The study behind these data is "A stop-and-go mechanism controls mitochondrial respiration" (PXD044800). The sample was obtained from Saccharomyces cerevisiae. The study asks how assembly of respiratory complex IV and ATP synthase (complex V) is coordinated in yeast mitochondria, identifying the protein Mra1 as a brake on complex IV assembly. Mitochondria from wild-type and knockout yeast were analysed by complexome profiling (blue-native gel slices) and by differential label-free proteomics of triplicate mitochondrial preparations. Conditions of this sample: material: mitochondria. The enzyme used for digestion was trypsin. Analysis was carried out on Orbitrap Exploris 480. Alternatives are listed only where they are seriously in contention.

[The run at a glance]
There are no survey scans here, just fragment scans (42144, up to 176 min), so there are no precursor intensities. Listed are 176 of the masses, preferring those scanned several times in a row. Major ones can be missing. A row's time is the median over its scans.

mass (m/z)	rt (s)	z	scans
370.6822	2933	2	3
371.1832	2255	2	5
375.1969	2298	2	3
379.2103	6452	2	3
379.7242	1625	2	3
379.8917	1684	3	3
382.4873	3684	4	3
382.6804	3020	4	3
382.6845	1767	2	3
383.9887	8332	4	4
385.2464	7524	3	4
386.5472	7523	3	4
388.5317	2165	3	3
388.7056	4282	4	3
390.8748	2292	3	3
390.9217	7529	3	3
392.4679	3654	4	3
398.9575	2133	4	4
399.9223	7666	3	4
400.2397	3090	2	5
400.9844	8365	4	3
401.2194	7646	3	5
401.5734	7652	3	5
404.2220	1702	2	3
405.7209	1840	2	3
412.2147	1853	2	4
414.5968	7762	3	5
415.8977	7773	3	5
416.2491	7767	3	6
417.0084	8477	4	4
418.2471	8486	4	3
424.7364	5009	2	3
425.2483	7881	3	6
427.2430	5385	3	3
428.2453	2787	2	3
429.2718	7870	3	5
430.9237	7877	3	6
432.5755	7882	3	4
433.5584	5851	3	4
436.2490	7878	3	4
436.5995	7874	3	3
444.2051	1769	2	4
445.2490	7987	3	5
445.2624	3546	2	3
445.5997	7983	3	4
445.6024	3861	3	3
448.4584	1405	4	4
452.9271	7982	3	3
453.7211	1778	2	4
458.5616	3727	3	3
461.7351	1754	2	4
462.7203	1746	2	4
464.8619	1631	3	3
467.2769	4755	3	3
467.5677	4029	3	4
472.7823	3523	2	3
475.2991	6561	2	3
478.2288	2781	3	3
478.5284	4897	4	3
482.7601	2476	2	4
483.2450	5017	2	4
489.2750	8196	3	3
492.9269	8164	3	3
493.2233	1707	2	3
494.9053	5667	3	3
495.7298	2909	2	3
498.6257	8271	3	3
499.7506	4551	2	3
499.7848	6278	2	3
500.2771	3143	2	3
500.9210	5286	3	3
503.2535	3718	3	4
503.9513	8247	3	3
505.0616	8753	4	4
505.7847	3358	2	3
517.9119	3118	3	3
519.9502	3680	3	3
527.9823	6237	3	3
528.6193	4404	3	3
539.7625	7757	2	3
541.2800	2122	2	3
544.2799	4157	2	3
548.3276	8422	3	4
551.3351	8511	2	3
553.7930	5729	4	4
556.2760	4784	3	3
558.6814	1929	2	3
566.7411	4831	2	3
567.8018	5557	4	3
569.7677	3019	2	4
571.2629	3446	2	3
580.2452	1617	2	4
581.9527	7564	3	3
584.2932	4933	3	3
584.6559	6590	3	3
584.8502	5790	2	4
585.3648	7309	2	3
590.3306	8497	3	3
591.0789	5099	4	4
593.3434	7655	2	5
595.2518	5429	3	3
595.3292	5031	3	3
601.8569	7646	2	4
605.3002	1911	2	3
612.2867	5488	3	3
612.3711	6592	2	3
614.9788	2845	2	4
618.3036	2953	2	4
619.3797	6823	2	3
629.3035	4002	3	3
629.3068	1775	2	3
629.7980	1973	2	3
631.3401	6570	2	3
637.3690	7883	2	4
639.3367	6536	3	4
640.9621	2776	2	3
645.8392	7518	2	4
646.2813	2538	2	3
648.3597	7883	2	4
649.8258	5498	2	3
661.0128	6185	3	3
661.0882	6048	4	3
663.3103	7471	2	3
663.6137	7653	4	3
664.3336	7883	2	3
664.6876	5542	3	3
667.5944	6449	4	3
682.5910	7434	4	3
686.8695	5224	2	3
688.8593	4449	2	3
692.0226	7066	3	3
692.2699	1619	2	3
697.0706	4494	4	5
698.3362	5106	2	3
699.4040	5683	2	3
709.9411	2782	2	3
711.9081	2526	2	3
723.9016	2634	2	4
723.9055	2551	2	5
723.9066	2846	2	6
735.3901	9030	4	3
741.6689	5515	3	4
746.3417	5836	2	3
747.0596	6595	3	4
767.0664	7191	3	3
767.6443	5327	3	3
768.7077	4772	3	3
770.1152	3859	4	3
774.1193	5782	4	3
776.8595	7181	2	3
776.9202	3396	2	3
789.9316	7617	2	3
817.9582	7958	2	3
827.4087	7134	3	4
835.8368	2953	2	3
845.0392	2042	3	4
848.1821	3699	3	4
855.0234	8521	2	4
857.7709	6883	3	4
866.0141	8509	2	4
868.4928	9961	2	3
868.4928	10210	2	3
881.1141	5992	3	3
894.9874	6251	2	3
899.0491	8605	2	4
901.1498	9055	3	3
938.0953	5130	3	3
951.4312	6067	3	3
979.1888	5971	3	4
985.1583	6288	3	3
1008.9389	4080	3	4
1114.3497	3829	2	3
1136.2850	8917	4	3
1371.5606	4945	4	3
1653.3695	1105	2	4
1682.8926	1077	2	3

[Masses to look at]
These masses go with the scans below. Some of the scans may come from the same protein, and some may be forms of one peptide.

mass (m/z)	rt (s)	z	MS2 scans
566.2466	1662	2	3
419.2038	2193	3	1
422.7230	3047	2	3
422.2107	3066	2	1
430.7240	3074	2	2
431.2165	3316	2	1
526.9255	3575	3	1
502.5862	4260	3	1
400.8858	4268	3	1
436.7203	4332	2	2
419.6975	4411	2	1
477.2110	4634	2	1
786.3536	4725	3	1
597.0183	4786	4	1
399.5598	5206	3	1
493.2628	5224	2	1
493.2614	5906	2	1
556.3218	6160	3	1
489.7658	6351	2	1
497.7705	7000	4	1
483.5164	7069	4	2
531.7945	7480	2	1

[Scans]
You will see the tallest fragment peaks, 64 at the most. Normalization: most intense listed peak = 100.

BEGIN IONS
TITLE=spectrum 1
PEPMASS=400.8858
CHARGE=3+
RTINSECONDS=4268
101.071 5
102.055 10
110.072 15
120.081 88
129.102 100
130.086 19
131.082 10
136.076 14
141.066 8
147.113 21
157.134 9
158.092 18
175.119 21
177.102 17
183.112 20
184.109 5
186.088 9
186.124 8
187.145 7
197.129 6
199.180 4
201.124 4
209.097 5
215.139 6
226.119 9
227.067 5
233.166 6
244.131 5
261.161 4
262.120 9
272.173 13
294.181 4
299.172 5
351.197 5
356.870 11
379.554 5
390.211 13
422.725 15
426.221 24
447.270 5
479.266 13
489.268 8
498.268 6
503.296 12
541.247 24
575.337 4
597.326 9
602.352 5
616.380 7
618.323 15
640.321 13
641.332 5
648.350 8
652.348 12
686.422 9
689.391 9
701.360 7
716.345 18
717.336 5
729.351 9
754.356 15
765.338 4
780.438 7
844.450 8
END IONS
Leading candidate: DKIKAM(ox)FGFK
P(correct): 0.99
Protein: ADP,ATP carrier protein 2 (PET9, P18239)
Annotation:
129.102: y1-H2O
120.081: imm F
147.113: y1
130.086: y1-NH3
716.345: y6
422.725: y7(2+)
479.266: y8(2+)
652.348: y6-CH4SO
226.119: b2-H2O
844.450: y7
780.438: y7-CH4SO
498.268: y4
244.131: b2
351.197: y3
379.554: precursor-CH4SO(3+)
294.181: y2

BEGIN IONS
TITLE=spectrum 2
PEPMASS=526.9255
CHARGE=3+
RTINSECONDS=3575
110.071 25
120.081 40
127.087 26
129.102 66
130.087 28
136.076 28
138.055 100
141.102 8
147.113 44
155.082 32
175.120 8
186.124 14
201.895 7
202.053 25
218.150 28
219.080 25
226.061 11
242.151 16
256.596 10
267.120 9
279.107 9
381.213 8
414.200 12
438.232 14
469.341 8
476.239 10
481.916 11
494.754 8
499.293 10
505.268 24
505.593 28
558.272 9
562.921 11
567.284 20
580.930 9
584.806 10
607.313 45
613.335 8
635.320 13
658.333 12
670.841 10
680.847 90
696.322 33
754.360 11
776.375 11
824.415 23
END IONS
Leading candidate: AM(ox)FGFK(cam)KEEGYAK
P(correct): 0.75
Protein: ADP,ATP carrier protein 2 (PET9, P18239), if the peptide is right
Annotation:
680.847: y11(2+)
129.102: y1-H2O
607.313: y10(2+)
147.113: y1
120.081: imm F
696.322: y6
155.082: b2-CH4SO
505.593: precursor-CH4SO(3+)
130.087: y1-NH3
136.076: imm Y
218.150: y2
219.080: b2
505.268: y8(2+)
824.415: y7
567.284: y5
438.232: y4
754.360: y12(2+)
381.213: y3

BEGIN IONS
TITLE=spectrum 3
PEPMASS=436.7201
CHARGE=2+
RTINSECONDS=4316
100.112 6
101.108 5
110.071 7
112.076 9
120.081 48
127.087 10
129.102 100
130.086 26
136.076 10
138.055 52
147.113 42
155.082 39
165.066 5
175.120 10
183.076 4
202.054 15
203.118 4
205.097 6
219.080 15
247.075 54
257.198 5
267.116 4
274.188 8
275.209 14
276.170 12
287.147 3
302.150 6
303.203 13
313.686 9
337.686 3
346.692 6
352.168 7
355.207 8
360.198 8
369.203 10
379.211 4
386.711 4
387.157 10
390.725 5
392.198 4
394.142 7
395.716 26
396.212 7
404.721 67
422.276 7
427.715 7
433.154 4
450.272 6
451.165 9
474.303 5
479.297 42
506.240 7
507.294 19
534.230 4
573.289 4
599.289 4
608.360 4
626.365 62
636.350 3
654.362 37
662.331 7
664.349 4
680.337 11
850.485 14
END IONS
Leading candidate: (fo)-AM(ox)FGFKK
P(correct): 0.85
Protein: ADP,ATP carrier protein 2 (PET9, P18239)
Annotation:
129.102: y1-H2O
404.721: precursor-CH4SO(2+)
626.365: y5
247.075: b2
120.081: imm F
479.297: y4
147.113: y1
130.086: y1-NH3
219.080: a2
275.209: y2
313.686: y5(2+)
451.165: b4
662.331: b6-CH4SO
422.276: y3
352.168: internal FGF
427.715: precursor-H2O(2+)
394.142: b3
257.198: y2-H2O
101.108: imm K
183.076: b2-CH4SO
433.154: b4-H2O

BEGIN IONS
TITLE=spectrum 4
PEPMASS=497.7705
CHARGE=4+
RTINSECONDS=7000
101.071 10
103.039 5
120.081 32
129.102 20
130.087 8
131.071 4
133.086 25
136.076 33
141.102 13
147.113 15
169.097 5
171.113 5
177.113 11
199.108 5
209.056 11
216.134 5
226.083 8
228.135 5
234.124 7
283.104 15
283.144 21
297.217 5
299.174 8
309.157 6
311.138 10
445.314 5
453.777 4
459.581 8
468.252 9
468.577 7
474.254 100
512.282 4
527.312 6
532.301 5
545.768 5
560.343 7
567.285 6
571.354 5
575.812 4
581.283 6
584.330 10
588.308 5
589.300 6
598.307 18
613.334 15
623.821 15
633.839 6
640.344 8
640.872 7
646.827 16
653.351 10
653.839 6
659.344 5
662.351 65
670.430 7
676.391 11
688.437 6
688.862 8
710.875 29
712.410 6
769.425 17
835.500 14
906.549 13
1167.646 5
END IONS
Leading candidate: YFPTQALNFAFKDK(cam)IK
P(correct): 0.70
Protein: ADP,ATP carrier protein 2 (PET9, P18239) (or a close relative), if the peptide is right
Annotation:
136.076: imm Y
120.081: imm F
283.144: a2
129.102: y1-H2O
147.113: y1
835.500: y6
906.549: y7
676.391: y11(2+)
311.138: b2
101.071: imm Q
584.330: y9(2+)
299.174: internal ALN
130.087: y1-NH3
640.872: y10(2+)
560.343: y4
670.430: y5-H2O
688.437: y5
527.312: y8(2+)
445.314: y3
1167.646: y9
453.777: y7(2+)
575.812: y9-NH3(2+)

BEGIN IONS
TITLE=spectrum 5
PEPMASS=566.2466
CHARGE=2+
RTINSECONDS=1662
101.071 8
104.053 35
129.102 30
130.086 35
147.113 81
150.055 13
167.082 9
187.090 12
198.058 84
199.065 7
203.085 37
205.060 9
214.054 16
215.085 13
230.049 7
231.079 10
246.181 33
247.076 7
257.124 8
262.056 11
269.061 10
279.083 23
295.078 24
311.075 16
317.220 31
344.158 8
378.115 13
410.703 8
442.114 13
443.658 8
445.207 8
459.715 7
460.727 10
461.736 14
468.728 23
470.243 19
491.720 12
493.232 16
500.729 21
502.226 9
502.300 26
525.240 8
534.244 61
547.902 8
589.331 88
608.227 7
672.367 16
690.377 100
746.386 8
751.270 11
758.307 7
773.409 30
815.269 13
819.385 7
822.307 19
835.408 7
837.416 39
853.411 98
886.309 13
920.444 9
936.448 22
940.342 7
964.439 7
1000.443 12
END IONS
Leading candidate: MM(ox)M(diox)TSGQAVK
P(correct): 0.90
Protein: ADP,ATP carrier protein 2 (PET9, P18239) (or a close relative)
Annotation:
690.377: y7
853.411: y8
589.331: y6
147.113: y1
534.244: precursor-CH4SO(2+)
130.086: y1-NH3
104.053: imm M
246.181: y2
317.220: y3
129.102: y1-H2O
502.300: y5
468.728: y9-CH4SO(2+)
279.083: b2
936.448: y9-CH4SO
500.729: y9(2+)
822.307: b8-CH4SO
672.367: y7-H2O
311.075: internal M(ox)M(diox)
378.115: b3-CH4SO
442.114: b3
215.085: b2-CH4SO
886.309: b8
815.269: b7
491.720: y9-H2O(2+)
1000.443: y9
751.270: b7-CH4SO
101.071: imm Q
257.124: internal GQA
344.158: internal SGQA
835.408: y8-H2O

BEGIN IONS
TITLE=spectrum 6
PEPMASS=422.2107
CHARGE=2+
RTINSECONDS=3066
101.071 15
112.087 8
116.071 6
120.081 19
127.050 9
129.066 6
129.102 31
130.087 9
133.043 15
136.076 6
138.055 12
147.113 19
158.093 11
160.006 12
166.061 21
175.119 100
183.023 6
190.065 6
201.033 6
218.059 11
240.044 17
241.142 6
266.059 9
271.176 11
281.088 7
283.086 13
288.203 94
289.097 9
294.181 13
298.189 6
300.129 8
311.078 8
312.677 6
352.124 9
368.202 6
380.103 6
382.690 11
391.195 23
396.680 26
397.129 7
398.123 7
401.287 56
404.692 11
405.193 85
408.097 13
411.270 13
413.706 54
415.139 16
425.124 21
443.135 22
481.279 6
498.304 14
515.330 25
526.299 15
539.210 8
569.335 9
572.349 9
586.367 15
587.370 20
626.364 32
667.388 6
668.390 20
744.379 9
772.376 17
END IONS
Leading candidate: unassigned

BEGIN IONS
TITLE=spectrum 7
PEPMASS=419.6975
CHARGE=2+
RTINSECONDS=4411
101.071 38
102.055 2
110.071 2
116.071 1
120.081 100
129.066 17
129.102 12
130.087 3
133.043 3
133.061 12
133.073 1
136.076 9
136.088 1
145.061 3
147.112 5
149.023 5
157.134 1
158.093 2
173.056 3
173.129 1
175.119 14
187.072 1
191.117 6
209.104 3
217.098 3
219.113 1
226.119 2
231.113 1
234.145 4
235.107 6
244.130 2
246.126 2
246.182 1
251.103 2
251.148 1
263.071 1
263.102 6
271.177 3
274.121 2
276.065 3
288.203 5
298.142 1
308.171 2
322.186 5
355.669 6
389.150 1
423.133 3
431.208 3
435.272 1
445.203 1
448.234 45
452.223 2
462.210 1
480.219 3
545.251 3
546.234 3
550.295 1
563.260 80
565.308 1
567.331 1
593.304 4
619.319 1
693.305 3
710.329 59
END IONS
Leading candidate: GAFDC(cam)LR
P(correct): 0.99
Protein: ADP,ATP carrier protein 2 (PET9, P18239)
Annotation:
120.081: imm F
563.260: y4
710.329: y5
448.234: y3
101.071: a2
129.066: b2
175.119: y1
191.117: internal AF-CO
263.102: internal FD
235.107: internal FD-CO
355.669: y5(2+)
288.203: y2
423.133: internal FDC(cam)
693.305: y5-NH3
271.177: y2-NH3
276.065: internal DC(cam)
546.234: y4-NH3
545.251: y4-H2O
431.208: y3-NH3
133.043: imm C(cam)
158.093: y1-NH3
246.126: internal C(cam)L-CO
274.121: internal C(cam)L
219.113: internal AF
389.150: internal DC(cam)L

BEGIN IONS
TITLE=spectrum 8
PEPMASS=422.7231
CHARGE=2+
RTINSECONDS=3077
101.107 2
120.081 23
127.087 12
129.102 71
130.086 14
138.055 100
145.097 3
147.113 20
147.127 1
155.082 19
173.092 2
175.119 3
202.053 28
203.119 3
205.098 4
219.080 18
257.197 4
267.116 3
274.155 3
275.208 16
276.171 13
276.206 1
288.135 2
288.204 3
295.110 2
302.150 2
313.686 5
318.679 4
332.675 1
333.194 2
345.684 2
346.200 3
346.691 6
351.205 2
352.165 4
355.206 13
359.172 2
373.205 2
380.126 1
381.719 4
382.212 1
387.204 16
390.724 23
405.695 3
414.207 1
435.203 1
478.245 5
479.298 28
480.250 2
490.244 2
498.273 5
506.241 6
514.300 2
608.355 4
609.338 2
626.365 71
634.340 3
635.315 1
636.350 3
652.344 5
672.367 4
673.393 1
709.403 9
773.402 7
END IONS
Relative to scan 3, the neutral mass is about 27.99 Da lighter. Shared peaks include that scan's y1, y2, y4, y5 and y5(2+). Moved by the same mass: that scan's b2 to 219.080.
Leading candidate: AM(ox)FGFKK
P(correct): 0.98
Protein: ADP,ATP carrier protein 2 (PET9, P18239)
Annotation:
626.365: y5
129.102: y1-H2O
479.298: y4
120.081: imm F
390.724: precursor-CH4SO(2+)
147.113: y1
155.082: b2-CH4SO
219.080: b2
387.204: y6(2+)
275.208: y2
130.086: y1-NH3
355.206: y6-CH4SO(2+)
709.403: y6-CH4SO
773.402: y6
506.241: b5-CH4SO
313.686: y5(2+)
352.165: internal FGF
257.197: y2-H2O
302.150: b3-CH4SO
101.107: imm K
333.194: internal GFK
359.172: b4-CH4SO
609.338: y5-NH3
414.207: precursor-NH3(2+)

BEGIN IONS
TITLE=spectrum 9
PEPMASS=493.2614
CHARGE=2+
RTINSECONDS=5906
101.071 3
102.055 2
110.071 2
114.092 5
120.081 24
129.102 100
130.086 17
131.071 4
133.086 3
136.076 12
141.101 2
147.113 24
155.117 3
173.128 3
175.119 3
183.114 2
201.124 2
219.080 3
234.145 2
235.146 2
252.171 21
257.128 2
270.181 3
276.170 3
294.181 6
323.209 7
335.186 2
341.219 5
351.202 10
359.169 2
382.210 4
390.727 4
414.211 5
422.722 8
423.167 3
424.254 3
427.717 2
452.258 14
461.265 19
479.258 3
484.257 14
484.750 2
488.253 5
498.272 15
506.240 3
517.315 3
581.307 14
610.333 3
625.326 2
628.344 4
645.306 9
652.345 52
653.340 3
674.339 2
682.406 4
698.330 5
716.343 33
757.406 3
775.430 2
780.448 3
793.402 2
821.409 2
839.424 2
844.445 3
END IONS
Against scan 1, this peptide measures about 215.13 Da lighter. Recurring here: scan 1's y1, y2, y3, y4, y6, y7 and y7(2+).
Leading candidate: (fo)-IKAM(ox)FGFK
P(correct): 0.90
Protein: ADP,ATP carrier protein 2 (PET9, P18239)
Annotation:
129.102: y1-H2O
652.345: y6-CH4SO
716.343: y6
147.113: y1
120.081: imm F
252.171: b2-H2O
461.265: precursor-CH4SO(2+)
130.086: y1-NH3
498.272: y4
581.307: y5-CH4SO
484.257: precursor-H2O(2+)
351.202: y3
645.306: y5
422.722: y7(2+)
323.209: b3-H2O
294.181: y2
114.092: a1
341.219: b3
414.211: y7-NH3(2+)
488.253: b4
628.344: b6-CH4SO
390.727: y7-CH4SO(2+)
219.080: internal AM(ox)
844.445: y7
276.170: y2-H2O
270.181: b2
423.167: internal AM(ox)FG
424.254: b4-CH4SO
484.750: precursor-NH3(2+)
674.339: b6-H2O
821.409: b7-H2O

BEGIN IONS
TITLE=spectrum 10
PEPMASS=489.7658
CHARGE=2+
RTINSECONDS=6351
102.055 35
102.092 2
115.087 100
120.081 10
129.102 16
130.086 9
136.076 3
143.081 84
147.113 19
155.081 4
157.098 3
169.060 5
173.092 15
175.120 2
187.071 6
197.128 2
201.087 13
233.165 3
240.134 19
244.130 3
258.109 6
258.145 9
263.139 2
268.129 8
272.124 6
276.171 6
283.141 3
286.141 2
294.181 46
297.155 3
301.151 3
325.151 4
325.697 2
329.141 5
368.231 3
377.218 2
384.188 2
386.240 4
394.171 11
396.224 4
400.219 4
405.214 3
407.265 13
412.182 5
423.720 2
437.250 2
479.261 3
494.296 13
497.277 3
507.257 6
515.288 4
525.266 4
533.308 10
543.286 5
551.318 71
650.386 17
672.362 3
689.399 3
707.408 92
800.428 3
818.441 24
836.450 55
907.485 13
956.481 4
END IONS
Leading candidate: AAEGVGSLFK
P(correct): 0.99
Protein: ADP,ATP carrier protein 2 (PET9, P18239)
Annotation:
115.087: a2
707.408: y7
143.081: b2
551.318: y5
836.450: y8
294.181: y2
102.055: imm E
818.441: y8-H2O
147.113: y1
240.134: internal GSL-H2O
650.386: y6
129.102: y1-H2O
173.092: internal AE-CO
494.296: y4
907.485: y9
201.087: internal AE
407.265: y3
533.308: y5-H2O
120.081: imm F
130.086: y1-NH3
258.145: internal GSL
268.129: internal EGV-H2O
187.071: internal EG
276.171: y2-H2O
258.109: internal AEG
272.124: b3
329.141: b4
169.060: internal EG-H2O
405.214: internal GSLF
157.098: internal GV
244.130: a3
301.151: a4
689.399: y7-H2O
286.141: internal EGV
325.697: y6(2+)

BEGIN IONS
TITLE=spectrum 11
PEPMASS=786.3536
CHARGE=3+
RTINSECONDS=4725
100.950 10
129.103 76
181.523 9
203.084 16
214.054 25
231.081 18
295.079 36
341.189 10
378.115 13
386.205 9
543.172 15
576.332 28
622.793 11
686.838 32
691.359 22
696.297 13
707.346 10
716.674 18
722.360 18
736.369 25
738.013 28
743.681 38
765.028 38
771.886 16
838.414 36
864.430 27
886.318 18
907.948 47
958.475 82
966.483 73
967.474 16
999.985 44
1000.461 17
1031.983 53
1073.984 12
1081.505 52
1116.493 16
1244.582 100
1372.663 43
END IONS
Leading candidate: MM(diox)M(ox)TSGQAVKYDGAFDC(cam)LRK
P(correct): 0.45
Lower-ranked matches: M(diox)MM(ox)TSGQAVKYDGAFDC(cam)LRK [0.40]
Protein: ADP,ATP carrier protein 2 (PET9, P18239)
Annotation under the best match:
1244.582: y10
958.475: y17(2+)
129.103: y1-H2O
966.483: y8
1031.983: y18(2+)
1081.505: y9
907.948: y16(2+)
999.985: y18-CH4SO(2+)
1372.663: y11
838.414: y6
295.079: b2
686.838: y11(2+)
576.332: y4
864.430: y15(2+)
736.369: y12(2+)
691.359: y5
886.318: b8
771.886: y13(2+)
543.172: b4
378.115: b3-CH4SO
696.297: b12(2+)
622.793: y10(2+)

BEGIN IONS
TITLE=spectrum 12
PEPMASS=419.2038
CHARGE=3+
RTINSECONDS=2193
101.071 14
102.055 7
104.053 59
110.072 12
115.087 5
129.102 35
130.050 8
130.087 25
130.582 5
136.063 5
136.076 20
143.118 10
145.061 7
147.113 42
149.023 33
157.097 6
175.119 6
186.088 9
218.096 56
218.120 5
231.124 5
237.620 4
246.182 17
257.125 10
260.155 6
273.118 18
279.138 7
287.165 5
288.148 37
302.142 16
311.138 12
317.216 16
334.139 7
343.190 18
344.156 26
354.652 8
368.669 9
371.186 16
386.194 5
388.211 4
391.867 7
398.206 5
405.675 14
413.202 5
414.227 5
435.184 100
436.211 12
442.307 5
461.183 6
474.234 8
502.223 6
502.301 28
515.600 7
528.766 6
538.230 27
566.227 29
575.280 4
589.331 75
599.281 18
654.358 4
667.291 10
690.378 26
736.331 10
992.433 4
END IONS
Relative to scan 5, the neutral mass is about 124.11 Da heavier. Shared peaks include that scan's y1, y2, y3, y5, y6 and y7. Shifted by that mass: scan 5's b3 to 566.227 (b4 here).
Leading candidate: RMM(ox)MTSGQAVK
P(correct): 0.90
Lower-ranked matches: RM(ox)MMTSGQAVK [0.05]
Protein: ADP,ATP carrier protein 2 (PET9, P18239) (or a close relative)
Annotation under the best match:
435.184: b3
589.331: y6
104.053: imm M
218.096: b3(2+)
147.113: y1
288.148: b2
129.102: y1-H2O
566.227: b4
502.301: y5
538.230: a4
344.156: internal SGQA
690.378: y7
130.087: y1-NH3
273.118: internal SGQ
246.182: y2
371.186: b3-CH4SO
317.216: y3
101.071: imm Q
257.125: internal GQA
186.088: internal GQ
145.061: internal SG
334.139: b5(2+)
502.223: b4-CH4SO
260.155: a2
413.202: precursor-H2O(3+)
136.063: b2-NH3(2+)

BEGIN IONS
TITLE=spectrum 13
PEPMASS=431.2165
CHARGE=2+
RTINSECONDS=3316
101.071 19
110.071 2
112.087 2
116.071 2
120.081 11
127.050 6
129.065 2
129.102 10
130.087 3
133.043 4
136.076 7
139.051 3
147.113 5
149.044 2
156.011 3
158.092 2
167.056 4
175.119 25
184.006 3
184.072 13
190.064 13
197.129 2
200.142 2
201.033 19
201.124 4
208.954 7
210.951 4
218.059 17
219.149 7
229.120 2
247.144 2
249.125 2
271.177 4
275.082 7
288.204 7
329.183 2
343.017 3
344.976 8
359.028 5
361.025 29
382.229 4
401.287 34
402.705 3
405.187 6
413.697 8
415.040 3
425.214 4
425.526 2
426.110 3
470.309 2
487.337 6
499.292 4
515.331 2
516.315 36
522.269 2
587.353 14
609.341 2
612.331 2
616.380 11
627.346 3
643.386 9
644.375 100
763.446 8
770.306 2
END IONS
Leading candidate: GC(cam)GAN(deam)ILR
P(correct): 0.99
Protein: ADP,ATP carrier protein 2 (PET9, P18239) (or a close relative)
Annotation:
644.375: y6
516.315: y4
401.287: y3
175.119: y1
101.071: internal GA-CO
218.059: b2
587.353: y5
190.064: a2
288.204: y2
275.082: b3
499.292: y4-NH3
201.124: internal N(deam)I-CO
271.177: y2-NH3
133.043: imm C(cam)
627.346: y6-NH3
402.705: y7(2+)
158.092: y1-NH3
229.120: internal N(deam)I
112.087: imm R-NH3
129.065: internal GA

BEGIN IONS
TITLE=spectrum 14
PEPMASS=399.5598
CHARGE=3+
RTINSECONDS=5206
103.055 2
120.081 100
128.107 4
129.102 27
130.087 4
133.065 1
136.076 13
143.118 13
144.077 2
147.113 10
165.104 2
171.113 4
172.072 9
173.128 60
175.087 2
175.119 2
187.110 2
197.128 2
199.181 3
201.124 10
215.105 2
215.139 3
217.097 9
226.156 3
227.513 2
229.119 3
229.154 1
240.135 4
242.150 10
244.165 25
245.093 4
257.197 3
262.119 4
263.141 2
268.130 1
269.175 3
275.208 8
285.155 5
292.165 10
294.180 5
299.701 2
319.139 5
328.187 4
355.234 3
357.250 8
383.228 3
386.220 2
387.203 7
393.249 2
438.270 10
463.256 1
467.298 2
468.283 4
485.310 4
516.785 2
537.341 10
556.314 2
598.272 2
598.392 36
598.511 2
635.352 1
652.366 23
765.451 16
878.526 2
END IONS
Leading candidate: FNGLLDVYKK
P(correct): 0.50
Lower-ranked matches: FNGLIDVYKK [0.50]
Protein: ADP,ATP carrier protein 2 (PET9, P18239) (or a close relative)
Annotation under the best match:
120.081: imm F
129.102: y1-H2O
652.366: y5
765.451: y6
136.076: imm Y
143.118: internal GL-CO
147.113: y1
292.165: internal YK
438.270: y3
201.124: internal LD-CO
537.341: y4
172.072: internal NG
275.208: y2
319.139: b3
285.155: internal NGL
130.087: y1-NH3
328.187: internal LDV
262.119: b2
468.283: y8(2+)
171.113: internal GL
245.093: b2-NH3
383.228: y6(2+)
269.175: y4(2+)
229.119: internal LD
257.197: y2-H2O
144.077: internal NG-CO
878.526: y7
516.785: b9-H2O(2+)
263.141: internal VY

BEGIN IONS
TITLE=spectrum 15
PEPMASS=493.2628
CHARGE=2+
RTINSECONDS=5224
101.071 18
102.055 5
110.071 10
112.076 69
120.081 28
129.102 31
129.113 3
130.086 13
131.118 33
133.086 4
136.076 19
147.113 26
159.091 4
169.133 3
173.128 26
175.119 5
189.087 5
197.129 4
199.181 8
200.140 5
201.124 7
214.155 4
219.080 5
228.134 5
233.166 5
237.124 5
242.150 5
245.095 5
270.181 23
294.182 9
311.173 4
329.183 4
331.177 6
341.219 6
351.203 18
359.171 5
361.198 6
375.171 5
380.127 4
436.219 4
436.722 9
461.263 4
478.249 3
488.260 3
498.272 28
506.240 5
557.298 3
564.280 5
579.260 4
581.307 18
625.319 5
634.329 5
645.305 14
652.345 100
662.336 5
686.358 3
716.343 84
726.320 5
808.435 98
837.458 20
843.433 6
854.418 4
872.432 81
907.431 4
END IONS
Same precursor as scan 9, but 11 min earlier. A modification may sit on another residue here, which would move the fragments between the two sites. Shared peaks include that scan's b2, b3, y1, y2, y3, y4, y5 and y6.
Leading candidate: IK(fo)AM(ox)FGFK
P(correct): 0.90
Protein: ADP,ATP carrier protein 2 (PET9, P18239)
Annotation:
652.345: y6-CH4SO
808.435: y7-CH4SO
716.343: y6
872.432: y7
129.102: y1-H2O
120.081: imm F
498.272: y4
147.113: y1
270.181: b2
581.307: y5-CH4SO
351.203: y3
645.305: y5
130.086: y1-NH3
436.722: y7(2+)
294.182: y2
341.219: b3
375.171: internal K(fo)AM(ox)
461.263: precursor-CH4SO(2+)

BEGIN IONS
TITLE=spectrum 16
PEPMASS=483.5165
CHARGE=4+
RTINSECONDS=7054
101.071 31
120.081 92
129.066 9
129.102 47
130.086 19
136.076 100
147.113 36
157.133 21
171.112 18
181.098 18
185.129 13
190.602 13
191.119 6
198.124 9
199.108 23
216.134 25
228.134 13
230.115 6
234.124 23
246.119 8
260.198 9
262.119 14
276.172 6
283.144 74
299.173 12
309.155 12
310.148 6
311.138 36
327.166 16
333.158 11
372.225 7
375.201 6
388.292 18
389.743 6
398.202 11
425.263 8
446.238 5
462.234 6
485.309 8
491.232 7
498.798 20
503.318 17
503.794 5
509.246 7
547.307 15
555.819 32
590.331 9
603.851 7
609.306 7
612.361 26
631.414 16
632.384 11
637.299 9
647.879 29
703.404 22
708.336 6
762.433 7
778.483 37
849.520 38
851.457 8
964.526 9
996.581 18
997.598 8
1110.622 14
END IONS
Leading candidate: YFPTQALNFAFKDKIK
P(correct): 0.99
Protein: ADP,ATP carrier protein 2 (PET9, P18239) (or a close relative)
Annotation:
136.076: imm Y
120.081: imm F
283.144: a2
129.102: y1-H2O
849.520: y7
778.483: y6
147.113: y1
311.138: b2
555.819: y9(2+)
101.071: imm Q
647.879: y11(2+)
612.361: y10(2+)
234.124: internal NF-CO
199.108: internal PT
157.133: internal AL-CO
498.798: y8(2+)
130.086: y1-NH3
181.098: internal PT-H2O
388.292: y3
996.581: y8
171.112: internal PT-CO
503.318: y4
631.414: y5
327.166: internal PTQ
547.307: y9-NH3(2+)
262.119: internal NF
1110.622: y9
228.134: internal LN
185.129: internal AL
309.155: internal PTQ-H2O
299.173: internal ALN
398.202: internal PTQA
333.158: internal NFA
637.299: b5
260.198: y2
485.309: y4-H2O
425.263: y7(2+)
491.232: b4-H2O
603.851: y10-NH3(2+)
609.306: a5
372.225: internal KDK
762.433: y13(2+)
462.234: internal AFKD
276.172: internal FK
389.743: y6(2+)
708.336: b6
230.115: internal TQ
375.201: internal LNF
446.238: internal ALNF

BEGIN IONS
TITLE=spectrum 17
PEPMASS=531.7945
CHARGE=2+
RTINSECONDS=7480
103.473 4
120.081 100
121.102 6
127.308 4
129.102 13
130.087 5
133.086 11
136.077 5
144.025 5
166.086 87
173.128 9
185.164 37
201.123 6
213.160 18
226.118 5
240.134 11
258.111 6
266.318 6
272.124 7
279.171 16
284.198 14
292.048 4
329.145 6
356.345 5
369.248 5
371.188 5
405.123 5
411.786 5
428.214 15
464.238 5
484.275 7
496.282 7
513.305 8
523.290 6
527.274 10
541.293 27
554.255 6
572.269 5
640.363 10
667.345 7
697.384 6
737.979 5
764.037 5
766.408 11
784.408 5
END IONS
Leading candidate: IVAAEGVGSLF
P(correct): 0.99
Protein: ADP,ATP carrier protein 2 (PET9, P18239)
Annotation:
120.081: imm F
166.086: y1
185.164: a2
541.293: b6
213.160: b2
279.171: y2
284.198: b3
766.408: b9-H2O
640.363: b7
173.128: internal SL-CO
513.305: a6
484.275: b5
272.124: internal AAE
523.290: precursor-NH3(2+)
201.123: internal SL
697.384: b8
329.145: internal AAEG
784.408: b9
371.188: internal VAAE

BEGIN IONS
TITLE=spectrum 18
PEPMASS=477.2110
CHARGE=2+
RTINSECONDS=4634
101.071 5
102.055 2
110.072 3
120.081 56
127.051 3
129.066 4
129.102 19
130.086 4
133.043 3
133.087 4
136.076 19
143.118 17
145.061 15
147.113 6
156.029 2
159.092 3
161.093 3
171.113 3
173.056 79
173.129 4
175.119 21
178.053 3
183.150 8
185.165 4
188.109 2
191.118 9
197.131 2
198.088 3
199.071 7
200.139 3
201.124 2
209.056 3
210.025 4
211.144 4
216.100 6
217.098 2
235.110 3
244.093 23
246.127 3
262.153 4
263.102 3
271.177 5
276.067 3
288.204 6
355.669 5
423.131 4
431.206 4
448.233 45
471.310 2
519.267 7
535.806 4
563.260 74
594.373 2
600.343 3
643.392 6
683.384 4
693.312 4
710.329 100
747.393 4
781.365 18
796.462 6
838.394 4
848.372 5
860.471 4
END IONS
Compared with scan 7, the neutral mass is about 115.03 Da heavier. The peaks in common include scan 7's y1, y2, y3, y4, y5 and y5(2+). Moved by the same mass: that scan's b2 to 244.093 (b3 here).
Leading candidate: DGAFDC(cam)LR
P(correct): 0.99
Protein: ADP,ATP carrier protein 2 (PET9, P18239)
Annotation:
710.329: y5
173.056: b2
563.260: y4
120.081: imm F
448.233: y3
244.093: b3
175.119: y1
781.365: y6
145.061: a2
216.100: a3
288.204: y2
355.669: y5(2+)
101.071: internal GA-CO
271.177: y2-NH3
838.394: y7
423.131: internal FDC(cam)
431.206: y3-NH3
129.066: internal GA
263.102: internal FD
276.067: internal DC(cam)
133.043: imm C(cam)
235.110: internal FD-CO

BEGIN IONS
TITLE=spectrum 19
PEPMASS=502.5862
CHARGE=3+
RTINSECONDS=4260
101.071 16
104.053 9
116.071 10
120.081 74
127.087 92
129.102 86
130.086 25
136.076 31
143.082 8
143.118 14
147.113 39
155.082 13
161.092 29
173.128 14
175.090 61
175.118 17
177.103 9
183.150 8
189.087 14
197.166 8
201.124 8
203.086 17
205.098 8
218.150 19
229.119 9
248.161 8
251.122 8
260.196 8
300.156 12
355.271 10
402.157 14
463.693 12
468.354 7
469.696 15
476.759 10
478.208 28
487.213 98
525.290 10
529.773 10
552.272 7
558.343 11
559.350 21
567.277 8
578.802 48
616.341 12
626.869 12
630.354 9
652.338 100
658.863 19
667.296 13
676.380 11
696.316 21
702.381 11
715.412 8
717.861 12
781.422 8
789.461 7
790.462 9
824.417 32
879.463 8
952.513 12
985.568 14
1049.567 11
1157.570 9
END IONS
Leading candidate: AMFGFKKEEGYAK
P(correct): 0.99
Protein: ADP,ATP carrier protein 2 (PET9, P18239)
Annotation:
652.338: y11(2+)
129.102: y1-H2O
120.081: imm F
175.090: a2
578.802: y10(2+)
147.113: y1
824.417: y7
136.076: imm Y
130.086: y1-NH3
696.316: y6
218.150: y2
203.086: b2
952.513: y8
717.861: y12(2+)
476.759: y8(2+)
104.053: imm M
567.277: y5
201.124: y2-NH3

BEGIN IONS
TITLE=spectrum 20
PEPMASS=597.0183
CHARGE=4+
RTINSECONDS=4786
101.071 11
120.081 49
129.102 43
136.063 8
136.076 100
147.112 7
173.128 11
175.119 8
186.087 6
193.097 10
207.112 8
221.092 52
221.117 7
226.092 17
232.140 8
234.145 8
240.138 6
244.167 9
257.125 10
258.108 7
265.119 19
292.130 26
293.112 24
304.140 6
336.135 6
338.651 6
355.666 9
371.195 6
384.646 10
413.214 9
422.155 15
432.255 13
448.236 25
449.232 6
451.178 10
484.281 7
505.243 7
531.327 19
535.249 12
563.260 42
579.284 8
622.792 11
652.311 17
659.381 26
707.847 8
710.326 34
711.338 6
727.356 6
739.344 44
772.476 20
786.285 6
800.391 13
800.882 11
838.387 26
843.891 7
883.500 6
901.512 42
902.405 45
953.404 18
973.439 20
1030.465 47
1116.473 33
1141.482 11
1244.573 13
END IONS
Relative to scan 18, the neutral mass is about 1431.64 Da heavier. Shared peaks include scan 18's y1, y3, y4, y5, y5(2+) and y7.
Leading candidate: RMM(diox)M(ox)TSGQAVKYDGAFDC(cam)LR
P(correct): 0.55
Lower-ranked matches: RM(diox)MM(ox)TSGQAVKYDGAFDC(cam)LR [0.35]
Protein: ADP,ATP carrier protein 2 (PET9, P18239)
Annotation under the best match:
136.076: imm Y
120.081: imm F
563.260: y4
710.326: y5
1116.473: y9
838.387: y7
448.236: y3
953.404: y8
226.092: b3(2+)
422.155: b7(2+)
800.391: y14(2+)
1244.573: y10
101.071: imm Q
1141.482: b10
622.792: y10(2+)
257.125: internal GQA
384.646: b6-H2O(2+)
451.178: b3
355.666: y5(2+)
707.847: y12(2+)
175.119: y1
136.063: b2-NH3(2+)
843.891: y15(2+)
186.087: internal GQ
786.285: b6

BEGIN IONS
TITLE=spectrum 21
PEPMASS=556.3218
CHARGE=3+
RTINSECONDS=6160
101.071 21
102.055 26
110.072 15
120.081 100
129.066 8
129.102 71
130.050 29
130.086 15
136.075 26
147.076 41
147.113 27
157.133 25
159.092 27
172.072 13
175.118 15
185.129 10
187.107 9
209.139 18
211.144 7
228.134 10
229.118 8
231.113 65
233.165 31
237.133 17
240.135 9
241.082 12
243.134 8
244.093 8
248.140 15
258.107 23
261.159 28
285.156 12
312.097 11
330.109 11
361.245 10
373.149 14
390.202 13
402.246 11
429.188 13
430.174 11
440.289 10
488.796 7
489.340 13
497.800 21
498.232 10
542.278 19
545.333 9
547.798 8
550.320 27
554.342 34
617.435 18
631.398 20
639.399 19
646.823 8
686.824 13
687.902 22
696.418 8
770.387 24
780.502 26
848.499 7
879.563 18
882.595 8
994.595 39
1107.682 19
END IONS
Leading candidate: QFNGLLDVYKKTLK
P(correct): 0.50
Lower-ranked matches: QFNGLIDVYKKTLK [0.50]
Protein: ADP,ATP carrier protein 2 (PET9, P18239) (or a close relative)
Annotation under the best match:
120.081: imm F
129.102: y1-H2O
994.595: y8
554.342: y9(2+)
550.320: precursor-H2O(3+)
147.113: y1
136.075: imm Y
780.502: y6
770.387: b7-H2O
687.902: y12-NH3(2+)
497.800: y8(2+)
101.071: a1
542.278: b5-H2O
1107.682: y9
639.399: y11(2+)
617.435: y5
879.563: y7
130.086: y1-NH3
248.140: a2
373.149: b3-NH3
172.072: internal NG
429.188: b4-H2O
489.340: y4
285.156: internal NGL
430.174: b4-NH3
440.289: y7(2+)
361.245: y3
545.333: y9-H2O(2+)
229.118: internal LD
696.418: y12(2+)
488.796: y8-H2O(2+)

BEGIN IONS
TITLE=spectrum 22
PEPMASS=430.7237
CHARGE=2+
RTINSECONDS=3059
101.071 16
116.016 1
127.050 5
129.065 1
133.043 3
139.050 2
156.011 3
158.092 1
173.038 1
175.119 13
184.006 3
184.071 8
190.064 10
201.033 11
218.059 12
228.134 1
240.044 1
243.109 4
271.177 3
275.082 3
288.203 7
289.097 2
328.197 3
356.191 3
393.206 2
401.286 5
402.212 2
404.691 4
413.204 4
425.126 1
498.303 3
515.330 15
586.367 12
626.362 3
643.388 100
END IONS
Relative to scan 13, this peptide measures about 0.99 Da lighter. Shared peaks include that scan's b2, b3, y1, y2 and y3. Moved by the same mass, divided by the ion's charge: that scan's y4 to 515.330, y5 to 586.367, y6 to 643.388, y7(2+) to 402.212.
Leading candidate: GC(cam)GANILR
P(correct): 0.99
Protein: ADP,ATP carrier protein 2 (PET9, P18239) (or a close relative)
Annotation:
643.388: y6
101.071: internal GA-CO
515.330: y4
175.119: y1
586.367: y5
218.059: b2
190.064: a2
288.203: y2
401.286: y3
243.109: internal GAN
356.191: internal GANI
275.082: b3
133.043: imm C(cam)
626.362: y6-NH3
498.303: y4-NH3
271.177: y2-NH3
402.212: y7(2+)
289.097: internal C(cam)GA
158.092: y1-NH3
228.134: internal NI
129.065: internal GA

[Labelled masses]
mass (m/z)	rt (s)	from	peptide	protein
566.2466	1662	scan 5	MM(ox)M(diox)TSGQAVK	PET9 (or a close relative)
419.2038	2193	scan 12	RMM(ox)MTSGQAVK (site uncertain)	PET9 (or a close relative)
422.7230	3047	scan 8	AM(ox)FGFKK	PET9
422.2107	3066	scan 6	not assigned	-
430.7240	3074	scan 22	GC(cam)GANILR	PET9 (or a close relative)
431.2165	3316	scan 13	GC(cam)GAN(deam)ILR	PET9 (or a close relative)
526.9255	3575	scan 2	AM(ox)FGFK(cam)KEEGYAK (uncertain)	PET9, if the peptide is right
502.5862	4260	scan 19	AMFGFKKEEGYAK	PET9
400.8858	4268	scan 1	DKIKAM(ox)FGFK	PET9
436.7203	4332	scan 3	(fo)-AM(ox)FGFKK	PET9
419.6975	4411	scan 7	GAFDC(cam)LR	PET9
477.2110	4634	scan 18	DGAFDC(cam)LR	PET9
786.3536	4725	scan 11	MM(diox)M(ox)TSGQAVKYDGAFDC(cam)LRK (site uncertain)	PET9
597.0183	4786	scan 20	RMM(diox)M(ox)TSGQAVKYDGAFDC(cam)LR (site uncertain)	PET9
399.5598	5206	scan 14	FNGLLDVYKK (I or L uncertain)	PET9 (or a close relative)
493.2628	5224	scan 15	IK(fo)AM(ox)FGFK	PET9
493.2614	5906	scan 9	(fo)-IKAM(ox)FGFK	PET9
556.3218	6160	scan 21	QFNGLLDVYKKTLK (I or L uncertain)	PET9 (or a close relative)
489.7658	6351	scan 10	AAEGVGSLFK	PET9
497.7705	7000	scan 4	YFPTQALNFAFKDK(cam)IK (uncertain)	PET9 (or a close relative), if the peptide is right
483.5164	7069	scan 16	YFPTQALNFAFKDKIK	PET9 (or a close relative)
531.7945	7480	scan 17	IVAAEGVGSLF	PET9

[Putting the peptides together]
- Scans 1, 3, 5, 7, 8, 9, 10, 11, 12, 13, 14, 15, 16, 17, 18, 19, 20, 21 and 22: 16 peptides of ADP,ATP carrier protein 2 (PET9, P18239). These scans cover residues 97-125, 169-182 and 254-294 of its 318 residues. 6 of the peptides could also come from a close relative. Scans 2 and 4 may belong here too.